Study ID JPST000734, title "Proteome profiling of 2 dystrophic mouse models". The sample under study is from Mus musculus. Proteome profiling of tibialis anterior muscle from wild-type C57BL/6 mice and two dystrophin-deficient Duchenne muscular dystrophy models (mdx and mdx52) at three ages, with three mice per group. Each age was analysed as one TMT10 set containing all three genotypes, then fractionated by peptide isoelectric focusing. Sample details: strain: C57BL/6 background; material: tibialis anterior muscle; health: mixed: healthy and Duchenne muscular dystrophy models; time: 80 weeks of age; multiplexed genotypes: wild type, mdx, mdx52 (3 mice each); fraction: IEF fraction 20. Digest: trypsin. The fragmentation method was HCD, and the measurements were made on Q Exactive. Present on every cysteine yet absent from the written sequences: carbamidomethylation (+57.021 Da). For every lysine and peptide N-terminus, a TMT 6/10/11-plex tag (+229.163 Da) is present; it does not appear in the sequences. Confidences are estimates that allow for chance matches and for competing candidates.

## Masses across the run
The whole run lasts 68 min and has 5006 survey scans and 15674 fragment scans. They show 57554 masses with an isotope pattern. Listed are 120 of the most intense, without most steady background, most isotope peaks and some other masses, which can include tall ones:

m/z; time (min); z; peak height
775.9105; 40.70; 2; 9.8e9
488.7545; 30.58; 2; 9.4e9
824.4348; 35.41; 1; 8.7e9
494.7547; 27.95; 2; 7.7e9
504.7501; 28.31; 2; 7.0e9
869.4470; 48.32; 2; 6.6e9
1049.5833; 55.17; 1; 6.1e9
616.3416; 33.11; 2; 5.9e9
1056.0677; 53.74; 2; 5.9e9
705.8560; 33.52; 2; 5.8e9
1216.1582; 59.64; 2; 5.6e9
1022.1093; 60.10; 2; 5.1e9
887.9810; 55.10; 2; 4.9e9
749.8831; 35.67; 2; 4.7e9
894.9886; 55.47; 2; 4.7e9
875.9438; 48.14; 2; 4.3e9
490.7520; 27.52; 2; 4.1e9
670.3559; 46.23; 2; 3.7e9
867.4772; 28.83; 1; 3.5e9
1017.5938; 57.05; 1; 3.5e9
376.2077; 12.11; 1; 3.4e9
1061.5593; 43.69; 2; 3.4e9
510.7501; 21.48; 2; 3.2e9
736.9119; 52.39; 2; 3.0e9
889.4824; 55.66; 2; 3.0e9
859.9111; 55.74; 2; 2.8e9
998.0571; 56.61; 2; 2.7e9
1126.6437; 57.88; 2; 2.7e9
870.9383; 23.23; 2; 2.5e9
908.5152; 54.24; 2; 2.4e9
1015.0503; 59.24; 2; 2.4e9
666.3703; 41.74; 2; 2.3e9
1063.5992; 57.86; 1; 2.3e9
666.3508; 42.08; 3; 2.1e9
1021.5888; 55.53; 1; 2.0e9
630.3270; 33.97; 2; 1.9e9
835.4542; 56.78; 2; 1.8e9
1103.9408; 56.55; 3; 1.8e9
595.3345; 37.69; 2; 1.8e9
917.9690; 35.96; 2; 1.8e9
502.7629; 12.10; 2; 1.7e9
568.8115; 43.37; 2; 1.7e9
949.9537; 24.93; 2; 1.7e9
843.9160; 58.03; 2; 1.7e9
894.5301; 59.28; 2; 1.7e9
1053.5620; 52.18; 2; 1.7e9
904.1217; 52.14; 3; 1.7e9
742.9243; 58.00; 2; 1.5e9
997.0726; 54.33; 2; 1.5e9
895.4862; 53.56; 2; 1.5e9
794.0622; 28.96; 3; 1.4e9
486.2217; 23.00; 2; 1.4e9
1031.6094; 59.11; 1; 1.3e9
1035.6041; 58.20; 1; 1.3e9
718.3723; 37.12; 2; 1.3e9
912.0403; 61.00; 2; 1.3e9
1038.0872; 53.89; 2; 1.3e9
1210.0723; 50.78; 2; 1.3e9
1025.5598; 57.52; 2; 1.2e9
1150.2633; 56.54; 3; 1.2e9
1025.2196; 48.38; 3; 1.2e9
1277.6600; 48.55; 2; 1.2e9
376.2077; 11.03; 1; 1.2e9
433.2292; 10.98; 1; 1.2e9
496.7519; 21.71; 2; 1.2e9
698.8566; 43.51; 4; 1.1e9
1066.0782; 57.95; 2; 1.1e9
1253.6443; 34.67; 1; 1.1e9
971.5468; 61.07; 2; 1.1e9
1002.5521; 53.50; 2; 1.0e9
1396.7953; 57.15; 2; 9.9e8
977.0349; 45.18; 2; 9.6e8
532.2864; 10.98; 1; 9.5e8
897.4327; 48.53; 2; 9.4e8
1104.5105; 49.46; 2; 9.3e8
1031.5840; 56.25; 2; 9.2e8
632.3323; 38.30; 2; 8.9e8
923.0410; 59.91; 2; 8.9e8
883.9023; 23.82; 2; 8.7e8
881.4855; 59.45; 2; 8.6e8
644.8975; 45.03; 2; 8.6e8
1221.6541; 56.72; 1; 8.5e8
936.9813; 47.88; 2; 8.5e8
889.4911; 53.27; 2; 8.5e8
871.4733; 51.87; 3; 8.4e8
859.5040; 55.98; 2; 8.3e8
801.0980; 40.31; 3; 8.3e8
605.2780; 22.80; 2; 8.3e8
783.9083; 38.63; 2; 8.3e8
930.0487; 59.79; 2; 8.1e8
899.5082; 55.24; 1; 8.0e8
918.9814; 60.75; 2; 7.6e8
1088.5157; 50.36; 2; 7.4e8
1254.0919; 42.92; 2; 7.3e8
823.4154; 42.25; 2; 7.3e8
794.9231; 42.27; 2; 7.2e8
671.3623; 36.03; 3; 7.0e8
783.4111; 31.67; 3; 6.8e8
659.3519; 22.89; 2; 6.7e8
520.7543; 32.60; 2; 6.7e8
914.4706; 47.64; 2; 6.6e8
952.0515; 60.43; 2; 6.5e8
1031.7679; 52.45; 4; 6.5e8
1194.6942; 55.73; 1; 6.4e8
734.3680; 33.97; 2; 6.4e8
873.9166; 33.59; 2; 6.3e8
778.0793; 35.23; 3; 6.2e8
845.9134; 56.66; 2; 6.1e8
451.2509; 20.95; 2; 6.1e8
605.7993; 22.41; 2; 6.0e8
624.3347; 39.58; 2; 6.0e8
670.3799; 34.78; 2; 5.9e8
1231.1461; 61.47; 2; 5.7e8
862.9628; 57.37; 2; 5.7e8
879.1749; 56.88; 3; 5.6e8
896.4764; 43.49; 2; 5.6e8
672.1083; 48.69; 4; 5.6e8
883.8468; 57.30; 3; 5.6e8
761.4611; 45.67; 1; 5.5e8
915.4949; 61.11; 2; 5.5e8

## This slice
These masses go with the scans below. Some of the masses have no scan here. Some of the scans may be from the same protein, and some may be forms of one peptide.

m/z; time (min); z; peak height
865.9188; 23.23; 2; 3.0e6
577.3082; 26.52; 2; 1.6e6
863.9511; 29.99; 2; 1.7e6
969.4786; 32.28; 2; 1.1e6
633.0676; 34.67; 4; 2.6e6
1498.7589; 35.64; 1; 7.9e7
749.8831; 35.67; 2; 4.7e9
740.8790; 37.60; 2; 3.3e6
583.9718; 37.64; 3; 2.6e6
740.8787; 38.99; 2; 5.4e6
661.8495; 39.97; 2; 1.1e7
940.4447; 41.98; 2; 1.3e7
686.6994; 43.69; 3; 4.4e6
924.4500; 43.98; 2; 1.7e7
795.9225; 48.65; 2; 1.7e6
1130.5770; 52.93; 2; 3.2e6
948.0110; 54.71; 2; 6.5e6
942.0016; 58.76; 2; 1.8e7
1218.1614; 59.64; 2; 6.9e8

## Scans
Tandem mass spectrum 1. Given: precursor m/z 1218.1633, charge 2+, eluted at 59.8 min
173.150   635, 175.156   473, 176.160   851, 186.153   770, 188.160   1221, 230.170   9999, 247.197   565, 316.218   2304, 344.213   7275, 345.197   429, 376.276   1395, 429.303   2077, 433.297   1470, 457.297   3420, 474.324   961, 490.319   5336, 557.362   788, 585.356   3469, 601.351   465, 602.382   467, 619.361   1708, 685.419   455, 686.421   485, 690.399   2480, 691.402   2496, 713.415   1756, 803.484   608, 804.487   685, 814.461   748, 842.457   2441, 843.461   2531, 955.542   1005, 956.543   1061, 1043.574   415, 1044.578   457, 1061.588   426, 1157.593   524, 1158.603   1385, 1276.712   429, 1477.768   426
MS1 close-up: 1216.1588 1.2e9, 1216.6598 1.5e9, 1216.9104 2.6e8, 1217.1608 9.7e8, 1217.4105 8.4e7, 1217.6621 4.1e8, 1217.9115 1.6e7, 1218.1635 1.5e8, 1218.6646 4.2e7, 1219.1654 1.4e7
Match: NLQEEISDLTDQVSLSGK selected as M+1
Match confidence: fairly confident, 90%
Protein: Myosin-7B (Myh7b, A2AQP0)
Interpreted peaks:
- 230.170: tag ion
- 316.218: a1
- 344.213: b1
- 376.276: y1
- 429.303: a2
- 433.297: y2
- 457.297: b2
- 557.362: a3
- 585.356: b3

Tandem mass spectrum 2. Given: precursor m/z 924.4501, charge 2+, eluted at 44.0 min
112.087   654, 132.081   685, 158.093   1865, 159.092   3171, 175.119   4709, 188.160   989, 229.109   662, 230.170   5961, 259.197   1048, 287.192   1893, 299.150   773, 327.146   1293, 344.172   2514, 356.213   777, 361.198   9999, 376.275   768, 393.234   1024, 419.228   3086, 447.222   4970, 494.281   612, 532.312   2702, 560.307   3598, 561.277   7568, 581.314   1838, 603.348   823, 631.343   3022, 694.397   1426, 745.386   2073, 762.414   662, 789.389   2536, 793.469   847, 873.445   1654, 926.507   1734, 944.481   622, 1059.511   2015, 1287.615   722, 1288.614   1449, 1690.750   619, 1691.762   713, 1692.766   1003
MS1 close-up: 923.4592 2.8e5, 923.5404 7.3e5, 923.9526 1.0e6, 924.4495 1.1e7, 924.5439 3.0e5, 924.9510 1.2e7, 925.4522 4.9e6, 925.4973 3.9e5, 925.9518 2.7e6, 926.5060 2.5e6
Match: GCLANQADLDAEWR
Match confidence: confident, 99%
Protein: Glypican-1 (Gpc1, Q9QZF2)
Interpreted peaks:
- 112.087: Imm-R-NH3
- 158.093: y1-NH3
- 159.092: Imm-W
- 175.119: y1
- 230.170: tag ion
- 259.197: a1
- 287.192: b1
- 344.172: y2-NH3
- 361.198: y2
- 419.228: a2
- 447.222: b2
- 532.312: a3
- 560.307: b3
- 561.277: y4
- 603.348: a4
- 631.343: b4
- 745.386: b5
- 789.389: y6
- 873.445: b6
- 944.481: b7
- 1059.511: b8
- 1287.615: b10

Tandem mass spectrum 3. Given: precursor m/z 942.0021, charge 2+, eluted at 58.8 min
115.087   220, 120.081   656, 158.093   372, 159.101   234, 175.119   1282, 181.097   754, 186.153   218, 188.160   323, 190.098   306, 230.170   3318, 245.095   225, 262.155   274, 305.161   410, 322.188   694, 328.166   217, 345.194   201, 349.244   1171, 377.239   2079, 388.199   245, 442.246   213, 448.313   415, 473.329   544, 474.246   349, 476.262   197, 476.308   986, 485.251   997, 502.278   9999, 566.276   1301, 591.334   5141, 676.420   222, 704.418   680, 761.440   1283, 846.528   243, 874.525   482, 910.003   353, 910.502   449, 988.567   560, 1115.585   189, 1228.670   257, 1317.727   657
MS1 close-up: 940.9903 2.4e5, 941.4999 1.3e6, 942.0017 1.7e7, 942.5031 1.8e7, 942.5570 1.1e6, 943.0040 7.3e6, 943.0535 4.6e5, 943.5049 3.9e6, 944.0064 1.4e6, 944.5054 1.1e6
Match: FVDIGINLTDPM(+15.99)FR
Match confidence: confident, 99%
Protein: Deoxyribonuclease TATDN1 (Tatdn1, Q6P8M1)
Interpreted peaks:
- 120.081: Imm-F
- 158.093: y1-NH3
- 175.119: y1
- 230.170: tag ion
- 245.095: internal PM(+15.99)
- 305.161: y2-NH3
- 322.188: y2
- 349.244: a1
- 377.239: b1
- 448.313: a2
- 476.308: b2
- 502.278: y4-CH4SO
- 566.276: y4
- 591.334: b3
- 676.420: a4
- 704.418: b4
- 761.440: b5
- 846.528: a6
- 874.525: b6
- 910.003: p-CH4SO++
- 910.502: p-CH4SO++ M+1
- 988.567: b7
- 1115.585: y10-CH4SO
- 1228.670: y11-CH4SO
- 1317.727: b10

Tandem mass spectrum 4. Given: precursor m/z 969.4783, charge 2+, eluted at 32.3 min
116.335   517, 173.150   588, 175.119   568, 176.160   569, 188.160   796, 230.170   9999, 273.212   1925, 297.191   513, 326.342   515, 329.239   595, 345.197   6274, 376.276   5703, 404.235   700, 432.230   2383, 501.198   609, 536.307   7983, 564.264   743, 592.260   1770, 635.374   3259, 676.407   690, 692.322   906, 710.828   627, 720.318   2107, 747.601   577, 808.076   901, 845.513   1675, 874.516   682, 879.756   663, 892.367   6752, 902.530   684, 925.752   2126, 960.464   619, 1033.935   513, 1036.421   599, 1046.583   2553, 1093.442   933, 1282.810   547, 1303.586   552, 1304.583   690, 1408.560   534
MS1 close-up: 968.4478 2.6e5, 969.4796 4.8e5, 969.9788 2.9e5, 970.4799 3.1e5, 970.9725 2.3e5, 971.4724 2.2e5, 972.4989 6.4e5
Match: DSCQGDSGGPLVCK
Match confidence: confident, 99%
Protein: Tryptase (Tpsab1, Q02844) (or a close relative)
Interpreted peaks:
- 230.170: tag ion
- 345.197: b1
- 376.276: y1
- 404.235: a2
- 432.230: b2
- 536.307: y2
- 564.264: a3
- 592.260: b3
- 635.374: y3
- 692.322: a4
- 720.318: b4
- 845.513: y5
- 892.367: b6
- 902.530: y6
- 960.464: p-H2O++
- 1036.421: b8
- 1046.583: y8
- 1093.442: b9
- 1303.586: b11
- 1304.583: b11 M+1

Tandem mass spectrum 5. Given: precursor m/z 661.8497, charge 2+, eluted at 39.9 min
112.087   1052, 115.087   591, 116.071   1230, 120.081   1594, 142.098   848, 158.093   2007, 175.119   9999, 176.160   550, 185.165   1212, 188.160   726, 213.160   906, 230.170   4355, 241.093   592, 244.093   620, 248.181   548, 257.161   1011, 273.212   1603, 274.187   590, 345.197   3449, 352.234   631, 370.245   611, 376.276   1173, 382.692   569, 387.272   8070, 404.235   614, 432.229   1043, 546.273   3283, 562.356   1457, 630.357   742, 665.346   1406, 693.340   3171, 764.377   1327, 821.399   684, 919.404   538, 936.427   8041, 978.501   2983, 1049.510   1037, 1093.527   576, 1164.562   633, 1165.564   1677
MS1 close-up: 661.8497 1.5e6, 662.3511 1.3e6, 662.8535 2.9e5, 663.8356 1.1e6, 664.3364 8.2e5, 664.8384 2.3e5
Match: DSNFAGDLVR
Match confidence: confident, 99%
Protein: ATP-dependent RNA helicase DDX42 (Ddx42, Q810A7)
Interpreted peaks:
- 112.087: Imm-R-NH3
- 120.081: Imm-F
- 158.093: y1-NH3
- 175.119: y1
- 185.165: internal LV-CO
- 213.160: internal LV
- 230.170: tag ion
- 244.093: internal AGD
- 257.161: y2-NH3
- 274.187: y2
- 345.197: b1
- 370.245: y3-NH3
- 387.272: y3
- 404.235: a2
- 432.229: b2
- 546.273: b3
- 630.357: y6
- 665.346: a4
- 693.340: b4
- 764.377: b5
- 821.399: b6
- 919.404: b7-NH3
- 936.427: b7
- 978.501: y9
- 1049.510: b8

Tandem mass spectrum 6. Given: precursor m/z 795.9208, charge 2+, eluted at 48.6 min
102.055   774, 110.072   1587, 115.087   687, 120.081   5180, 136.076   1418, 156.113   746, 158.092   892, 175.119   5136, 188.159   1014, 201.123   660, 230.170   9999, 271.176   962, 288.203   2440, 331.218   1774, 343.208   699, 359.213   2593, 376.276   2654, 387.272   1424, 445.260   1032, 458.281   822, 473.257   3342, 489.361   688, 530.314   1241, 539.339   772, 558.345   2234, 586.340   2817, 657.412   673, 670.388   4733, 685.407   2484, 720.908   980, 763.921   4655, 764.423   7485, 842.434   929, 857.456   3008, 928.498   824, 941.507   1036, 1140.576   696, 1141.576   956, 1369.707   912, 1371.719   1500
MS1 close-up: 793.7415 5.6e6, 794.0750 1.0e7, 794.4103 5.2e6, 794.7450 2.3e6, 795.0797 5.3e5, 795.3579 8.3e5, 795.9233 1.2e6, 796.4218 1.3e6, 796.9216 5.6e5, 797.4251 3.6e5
Match: ENIVGDAM(+15.99)EVLR
Match confidence: confident, 99%
Protein: Probable E3 ubiquitin-protein ligase HERC4 (Herc4, Q6PAV2)
Interpreted peaks:
- 102.055: Imm-E
- 158.092: y1-NH3
- 175.119: y1
- 230.170: tag ion
- 271.176: y2-NH3
- 288.203: y2
- 331.218: a1
- 359.213: b1
- 387.272: y3
- 445.260: a2
- 473.257: b2
- 558.345: a3
- 586.340: b3
- 657.412: a4
- 670.388: y6-CH4SO
- 685.407: b4
- 763.921: p-CH4SO++
- 764.423: p-CH4SO++ M+1
- 842.434: y8-CH4SO
- 857.456: b6
- 928.498: b7
- 941.507: y9-CH4SO
- 1140.576: b9-CH4SO
- 1141.576: b9-CH4SO M+1

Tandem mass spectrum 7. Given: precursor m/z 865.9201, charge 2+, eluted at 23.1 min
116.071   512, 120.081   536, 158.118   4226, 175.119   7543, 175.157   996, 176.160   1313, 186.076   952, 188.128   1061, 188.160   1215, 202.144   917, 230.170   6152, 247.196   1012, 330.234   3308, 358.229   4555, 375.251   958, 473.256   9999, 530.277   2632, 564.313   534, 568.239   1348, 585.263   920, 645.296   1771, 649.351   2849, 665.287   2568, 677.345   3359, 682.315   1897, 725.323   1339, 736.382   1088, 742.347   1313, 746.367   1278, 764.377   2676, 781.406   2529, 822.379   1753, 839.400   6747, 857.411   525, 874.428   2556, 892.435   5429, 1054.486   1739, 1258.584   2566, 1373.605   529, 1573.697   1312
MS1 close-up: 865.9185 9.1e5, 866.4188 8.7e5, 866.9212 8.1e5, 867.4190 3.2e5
Match: QDGFSQPPPGNSDR
Match confidence: confident, 99%
Protein: Sorbin and SH3 domain containing 1 (Sorbs1, A0A5F8MPJ2)
Interpreted peaks:
- 120.081: Imm-F
- 175.119: y1
- 230.170: tag ion
- 330.234: a1
- 358.229: b1
- 473.256: b2
- 530.277: b3
- 568.239: internal PPGNSD
- 645.296: y6
- 649.351: a4
- 677.345: b4
- 725.323: y7-NH3
- 736.382: a5
- 742.347: y7
- 746.367: b5-H2O
- 764.377: b5
- 822.379: y8-NH3
- 839.400: y8
- 857.411: p-NH3++
- 874.428: b6-H2O
- 892.435: b6
- 1054.486: y10
- 1258.584: y12
- 1373.605: y13

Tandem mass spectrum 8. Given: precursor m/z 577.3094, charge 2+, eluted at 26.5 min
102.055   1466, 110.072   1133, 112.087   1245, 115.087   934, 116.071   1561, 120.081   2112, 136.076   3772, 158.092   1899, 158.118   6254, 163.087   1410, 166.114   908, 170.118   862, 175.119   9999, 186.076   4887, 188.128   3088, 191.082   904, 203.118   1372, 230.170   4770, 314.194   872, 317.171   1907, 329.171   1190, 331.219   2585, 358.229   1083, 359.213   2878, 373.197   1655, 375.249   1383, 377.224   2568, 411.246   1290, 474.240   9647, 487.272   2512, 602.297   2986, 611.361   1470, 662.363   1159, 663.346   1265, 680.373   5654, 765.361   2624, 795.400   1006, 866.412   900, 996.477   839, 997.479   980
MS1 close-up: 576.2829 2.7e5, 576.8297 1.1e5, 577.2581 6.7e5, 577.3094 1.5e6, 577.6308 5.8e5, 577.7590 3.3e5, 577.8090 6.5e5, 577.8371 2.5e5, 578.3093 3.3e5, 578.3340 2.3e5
Match: EN(+0.98)QYTLR
Match confidence: confident, 99%
Protein: Laminin subunit alpha-4 (Lama4, P97927)
Interpreted peaks:
- 102.055: Imm-E
- 112.087: Imm-R-NH3
- 136.076: Imm-Y
- 158.092: y1-NH3
- 175.119: y1
- 230.170: tag ion
- 331.219: a1
- 359.213: b1
- 474.240: b2
- 602.297: b3
- 662.363: y5-H2O
- 663.346: y5-NH3
- 680.373: y5
- 765.361: b4
- 795.400: y6
- 866.412: b5

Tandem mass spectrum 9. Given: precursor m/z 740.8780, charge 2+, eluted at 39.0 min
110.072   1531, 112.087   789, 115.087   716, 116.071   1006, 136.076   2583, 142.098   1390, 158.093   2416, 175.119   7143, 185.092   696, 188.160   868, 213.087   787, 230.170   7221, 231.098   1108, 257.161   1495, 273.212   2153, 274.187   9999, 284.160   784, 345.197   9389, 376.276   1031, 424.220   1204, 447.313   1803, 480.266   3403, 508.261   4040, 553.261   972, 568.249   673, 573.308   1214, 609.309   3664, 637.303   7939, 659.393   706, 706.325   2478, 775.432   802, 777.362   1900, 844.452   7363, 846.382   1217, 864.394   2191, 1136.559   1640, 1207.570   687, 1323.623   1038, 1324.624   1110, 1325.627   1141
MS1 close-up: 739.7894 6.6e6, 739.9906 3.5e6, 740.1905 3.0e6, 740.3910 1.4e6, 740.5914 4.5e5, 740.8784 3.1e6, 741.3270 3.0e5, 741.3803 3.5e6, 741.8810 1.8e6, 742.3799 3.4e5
Match: DYES(-18.01)ASLTEVR
Match confidence: fairly confident, 90%
Protein: Alpha-actinin-2 (Actn2, Q9JI91)
Interpreted peaks:
- 112.087: Imm-R-NH3
- 136.076: Imm-Y
- 158.093: y1-NH3
- 175.119: y1
- 213.087: internal TE-H2O
- 230.170: tag ion
- 231.098: internal TE
- 257.161: y2-NH3
- 274.187: y2
- 345.197: b1
- 480.266: a2
- 508.261: b2
- 609.309: a3
- 637.303: b3
- 706.325: b4
- 775.432: y7
- 777.362: b5
- 844.452: y8
- 846.382: b6-H2O
- 864.394: b6
- 1136.559: y10
- 1207.570: b9

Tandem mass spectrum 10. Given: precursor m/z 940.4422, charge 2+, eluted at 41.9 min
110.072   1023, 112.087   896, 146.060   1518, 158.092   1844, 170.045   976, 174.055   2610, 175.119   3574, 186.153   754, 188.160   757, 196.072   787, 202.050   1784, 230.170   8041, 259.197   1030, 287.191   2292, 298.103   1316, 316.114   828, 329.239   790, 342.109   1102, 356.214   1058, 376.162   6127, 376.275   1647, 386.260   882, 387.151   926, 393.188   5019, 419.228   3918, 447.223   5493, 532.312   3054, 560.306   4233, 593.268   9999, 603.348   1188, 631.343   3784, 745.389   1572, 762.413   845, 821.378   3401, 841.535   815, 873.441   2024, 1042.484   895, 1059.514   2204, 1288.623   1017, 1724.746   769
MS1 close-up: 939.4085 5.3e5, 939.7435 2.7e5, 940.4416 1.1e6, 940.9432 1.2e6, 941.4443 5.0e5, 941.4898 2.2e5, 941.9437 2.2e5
Against scan 2, this peptide measures about 31.98 Da heavier. Recurring here: that scan's b1, b2, b3, b4, b5, b6, b8 and y1. Moved by the same mass: scan 2's y2 to 393.188, y4 to 593.268, y6 to 821.378.
Match: GCLANQADLDAEW(+31.99)R
Match confidence: fairly confident, 90%
Protein: Glypican-1 (Gpc1, Q9QZF2)
Interpreted peaks:
- 112.087: Imm-R-NH3
- 158.092: y1-NH3
- 175.119: y1
- 230.170: tag ion
- 259.197: a1
- 287.191: b1
- 298.103: internal DAE-H2O
- 316.114: internal DAE
- 376.162: y2-NH3
- 393.188: y2
- 419.228: a2
- 447.223: b2
- 532.312: a3
- 560.306: b3
- 593.268: y4
- 603.348: a4
- 631.343: b4
- 745.389: b5
- 821.378: y6
- 873.441: b6
- 1042.484: b8-NH3
- 1059.514: b8

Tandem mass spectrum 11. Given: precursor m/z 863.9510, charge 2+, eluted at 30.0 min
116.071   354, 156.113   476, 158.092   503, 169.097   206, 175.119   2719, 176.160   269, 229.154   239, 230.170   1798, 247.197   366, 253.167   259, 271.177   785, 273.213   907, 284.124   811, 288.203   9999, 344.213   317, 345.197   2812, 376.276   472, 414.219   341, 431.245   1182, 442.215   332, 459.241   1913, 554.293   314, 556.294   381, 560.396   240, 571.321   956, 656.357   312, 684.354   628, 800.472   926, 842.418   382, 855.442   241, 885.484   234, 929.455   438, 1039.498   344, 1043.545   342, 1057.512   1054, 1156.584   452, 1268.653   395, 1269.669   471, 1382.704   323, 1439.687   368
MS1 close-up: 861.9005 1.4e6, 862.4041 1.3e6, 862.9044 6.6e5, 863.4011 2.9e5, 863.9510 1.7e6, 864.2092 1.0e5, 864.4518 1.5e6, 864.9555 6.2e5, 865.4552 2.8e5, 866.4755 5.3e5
Match: DNPQGTSQVPADLR
Match confidence: confident, 99%
Protein: Guanylate cyclase soluble subunit alpha-2 (Gucy1a2, F8VQK3)
Interpreted peaks:
- 158.092: y1-NH3
- 169.097: internal PA
- 175.119: y1
- 230.170: tag ion
- 271.177: y2-NH3
- 284.124: internal PAD
- 288.203: y2
- 345.197: b1
- 431.245: a2
- 442.215: b2-NH3
- 459.241: b2
- 554.293: y5-NH3
- 556.294: b3
- 571.321: y5
- 656.357: a4
- 684.354: b4
- 842.418: b6
- 855.442: p-NH3++
- 885.484: y8
- 929.455: b7
- 1039.498: b8-H2O
- 1043.545: y10
- 1057.512: b8
- 1156.584: b9
- 1268.653: y12
- 1382.704: y13
- 1439.687: b12

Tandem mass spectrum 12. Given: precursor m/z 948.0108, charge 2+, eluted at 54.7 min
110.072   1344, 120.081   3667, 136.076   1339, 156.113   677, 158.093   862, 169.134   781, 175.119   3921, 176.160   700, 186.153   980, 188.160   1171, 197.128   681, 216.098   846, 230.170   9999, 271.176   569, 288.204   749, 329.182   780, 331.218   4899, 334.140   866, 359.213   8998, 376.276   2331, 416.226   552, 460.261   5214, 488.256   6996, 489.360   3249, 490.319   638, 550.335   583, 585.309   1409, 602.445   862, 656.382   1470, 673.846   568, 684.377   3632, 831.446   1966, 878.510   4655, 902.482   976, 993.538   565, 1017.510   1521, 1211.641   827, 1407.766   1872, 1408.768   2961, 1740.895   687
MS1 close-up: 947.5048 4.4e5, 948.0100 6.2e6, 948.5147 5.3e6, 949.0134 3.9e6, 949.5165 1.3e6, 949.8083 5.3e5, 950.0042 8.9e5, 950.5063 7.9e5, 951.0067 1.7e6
Match: Q(+0.98)EPVFADTNLYVLR
Match confidence: confident, 99%
Protein: Histone-lysine N-methyltransferase Smyd1 (Smyd1, P97443)
Interpreted peaks:
- 120.081: Imm-F
- 136.076: Imm-Y
- 158.093: y1-NH3
- 169.134: internal PV-CO
- 175.119: y1
- 197.128: internal PV
- 216.098: internal TN
- 230.170: tag ion
- 271.176: y2-NH3
- 288.204: y2
- 329.182: internal TNL
- 331.218: a1
- 334.140: internal FAD
- 359.213: b1
- 460.261: a2
- 488.256: b2
- 550.335: y4
- 585.309: b3
- 656.382: a4
- 684.377: b4
- 831.446: b5
- 878.510: y7
- 902.482: b6
- 993.538: y8
- 1017.510: b7
- 1211.641: y10
- 1407.766: y12
- 1408.768: y12 M+1

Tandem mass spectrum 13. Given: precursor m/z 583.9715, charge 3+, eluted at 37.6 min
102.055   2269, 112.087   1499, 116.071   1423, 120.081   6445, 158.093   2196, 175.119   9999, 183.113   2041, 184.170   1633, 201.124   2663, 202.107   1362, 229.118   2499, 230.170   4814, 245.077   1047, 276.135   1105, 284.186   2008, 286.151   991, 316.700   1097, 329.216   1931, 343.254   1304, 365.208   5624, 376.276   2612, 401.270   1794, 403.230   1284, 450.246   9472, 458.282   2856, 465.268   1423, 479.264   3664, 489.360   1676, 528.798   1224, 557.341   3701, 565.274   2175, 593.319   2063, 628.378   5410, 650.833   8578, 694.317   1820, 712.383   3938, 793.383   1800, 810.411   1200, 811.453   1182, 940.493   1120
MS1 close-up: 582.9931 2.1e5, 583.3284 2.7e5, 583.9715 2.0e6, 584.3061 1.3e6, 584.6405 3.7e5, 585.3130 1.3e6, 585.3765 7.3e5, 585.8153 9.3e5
Match: LDRDVEVEDFQR
Match confidence: confident, 99%
Protein: Laminin subunit alpha-4 (Lama4, P97927)
Interpreted peaks:
- 102.055: Imm-E
- 112.087: Imm-R-NH3
- 120.081: Imm-F
- 158.093: y1-NH3
- 175.119: y1
- 201.124: internal VE-CO
- 229.118: internal VE
- 230.170: tag ion
- 245.077: internal ED
- 276.135: internal FQ
- 286.151: y2-NH3
- 343.254: b1
- 365.208: b4++
- 450.246: y3
- 458.282: b2
- 479.264: b6++
- 528.798: b7++
- 565.274: y4
- 593.319: b8++
- 650.833: b9++
- 694.317: y5
- 712.383: b4-NH3
- 793.383: y6
- 811.453: b5-NH3
- 940.493: b6-NH3

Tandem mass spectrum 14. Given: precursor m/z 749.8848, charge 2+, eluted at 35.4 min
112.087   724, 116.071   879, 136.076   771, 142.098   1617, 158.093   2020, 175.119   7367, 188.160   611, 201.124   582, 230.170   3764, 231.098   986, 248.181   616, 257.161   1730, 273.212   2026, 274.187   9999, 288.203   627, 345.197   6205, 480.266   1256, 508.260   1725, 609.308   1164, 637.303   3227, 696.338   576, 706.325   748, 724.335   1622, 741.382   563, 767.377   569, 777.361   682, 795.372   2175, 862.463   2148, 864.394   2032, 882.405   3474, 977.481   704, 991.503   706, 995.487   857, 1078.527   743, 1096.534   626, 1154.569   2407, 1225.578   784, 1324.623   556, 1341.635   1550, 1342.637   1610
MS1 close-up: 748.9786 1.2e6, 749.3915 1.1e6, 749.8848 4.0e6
Relative to scan 9, the neutral mass is about 18.01 Da heavier. Recurring here: that scan's b1, b2, b3, y1 and y2. Moved by the same mass: scan 9's b4 to 724.335, b5 to 795.372, b6 to 882.405, b9 to 1225.578, y8 to 862.463.
Match: DYESASLTEVR
Match confidence: confident, 99%
Protein: Alpha-actinin-2 (Actn2, Q9JI91)
Interpreted peaks:
- 112.087: Imm-R-NH3
- 136.076: Imm-Y
- 158.093: y1-NH3
- 175.119: y1
- 201.124: internal SL
- 230.170: tag ion
- 231.098: internal TE
- 257.161: y2-NH3
- 274.187: y2
- 345.197: b1
- 480.266: a2
- 508.260: b2
- 609.308: a3
- 637.303: b3
- 696.338: a4
- 706.325: b4-H2O
- 724.335: b4
- 767.377: a5
- 777.361: b5-H2O
- 795.372: b5
- 862.463: y8
- 864.394: b6-H2O
- 882.405: b6
- 977.481: b7-H2O
- 991.503: y9
- 995.487: b7
- 1078.527: b8-H2O
- 1096.534: b8
- 1154.569: y10
- 1225.578: b9

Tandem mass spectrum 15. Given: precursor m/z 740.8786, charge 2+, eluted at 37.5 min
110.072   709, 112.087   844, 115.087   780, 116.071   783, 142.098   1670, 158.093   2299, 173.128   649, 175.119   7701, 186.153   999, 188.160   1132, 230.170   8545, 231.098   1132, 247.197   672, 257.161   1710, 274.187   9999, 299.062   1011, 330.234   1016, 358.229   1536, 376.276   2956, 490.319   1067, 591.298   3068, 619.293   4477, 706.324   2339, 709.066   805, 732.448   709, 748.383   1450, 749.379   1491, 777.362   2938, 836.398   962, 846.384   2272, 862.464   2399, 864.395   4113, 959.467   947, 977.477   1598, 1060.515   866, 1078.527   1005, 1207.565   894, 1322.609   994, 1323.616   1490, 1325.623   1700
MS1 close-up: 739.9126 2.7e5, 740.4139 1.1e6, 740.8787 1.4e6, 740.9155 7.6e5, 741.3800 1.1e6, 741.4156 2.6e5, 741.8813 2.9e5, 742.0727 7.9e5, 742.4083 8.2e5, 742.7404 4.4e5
The same precursor as scan 9. A modification may sit on another residue here, which would move the fragments between the two sites. The peaks in common include that scan's b4, b5, b6, b9, y1 and y2.
Match: D(-18.01)YESASLTEVR
Match confidence: leaning, 75%
Also possible: DYE(-18.01)SASLTEVR [doubtful, 15%]
Protein: Alpha-actinin-2 (Actn2, Q9JI91)
Interpreted peaks for the first candidate:
- 112.087: Imm-R-NH3
- 158.093: y1-NH3
- 175.119: y1
- 230.170: tag ion
- 231.098: internal TE
- 257.161: y2-NH3
- 274.187: y2
- 591.298: a3
- 619.293: b3
- 706.324: b4
- 777.362: b5
- 836.398: a6
- 846.384: b6-H2O
- 862.464: y8
- 864.395: b6
- 959.467: b7-H2O
- 977.477: b7
- 1060.515: b8-H2O
- 1078.527: b8
- 1207.565: b9

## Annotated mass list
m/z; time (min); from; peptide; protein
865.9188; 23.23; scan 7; QDGFSQPPPGNSDR; Sorbs1
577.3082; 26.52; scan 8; EN(+0.98)QYTLR; Lama4
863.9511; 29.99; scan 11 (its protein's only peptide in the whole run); DNPQGTSQVPADLR; Gucy1a2 (rests on one peptide)
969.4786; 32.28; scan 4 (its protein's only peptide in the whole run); DSCQGDSGGPLVCK; Tpsab1 (or a close relative) (rests on one peptide)
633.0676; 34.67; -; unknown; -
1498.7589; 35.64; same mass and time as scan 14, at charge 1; DYESASLTEVR; Actn2
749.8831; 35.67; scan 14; DYESASLTEVR; Actn2
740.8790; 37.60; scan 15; D(-18.01)YESASLTEVR (site uncertain); Actn2
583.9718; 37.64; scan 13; LDRDVEVEDFQR; Lama4
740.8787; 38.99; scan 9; DYES(-18.01)ASLTEVR; Actn2
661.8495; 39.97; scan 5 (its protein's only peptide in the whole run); DSNFAGDLVR; Ddx42 (rests on one peptide)
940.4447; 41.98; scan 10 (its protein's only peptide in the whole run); GCLANQADLDAEW(+31.99)R; Gpc1 (rests on one peptide)
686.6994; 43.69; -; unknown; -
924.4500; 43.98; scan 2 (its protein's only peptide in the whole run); GCLANQADLDAEWR; Gpc1 (rests on one peptide)
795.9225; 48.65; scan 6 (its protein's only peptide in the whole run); ENIVGDAM(+15.99)EVLR; Herc4 (rests on one peptide)
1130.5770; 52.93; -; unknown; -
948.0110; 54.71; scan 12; Q(+0.98)EPVFADTNLYVLR; Smyd1
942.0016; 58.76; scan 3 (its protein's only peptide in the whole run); FVDIGINLTDPM(+15.99)FR; Tatdn1 (rests on one peptide)
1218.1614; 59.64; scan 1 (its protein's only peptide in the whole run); NLQEEISDLTDQVSLSGK selected as M+1; Myh7b (rests on one peptide)

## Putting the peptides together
- Scans 8 and 13: 2 peptides of Laminin subunit alpha-4 (Lama4, P97927). These scans cover residues 322-328 and 1374-1385 of its 1816 residues.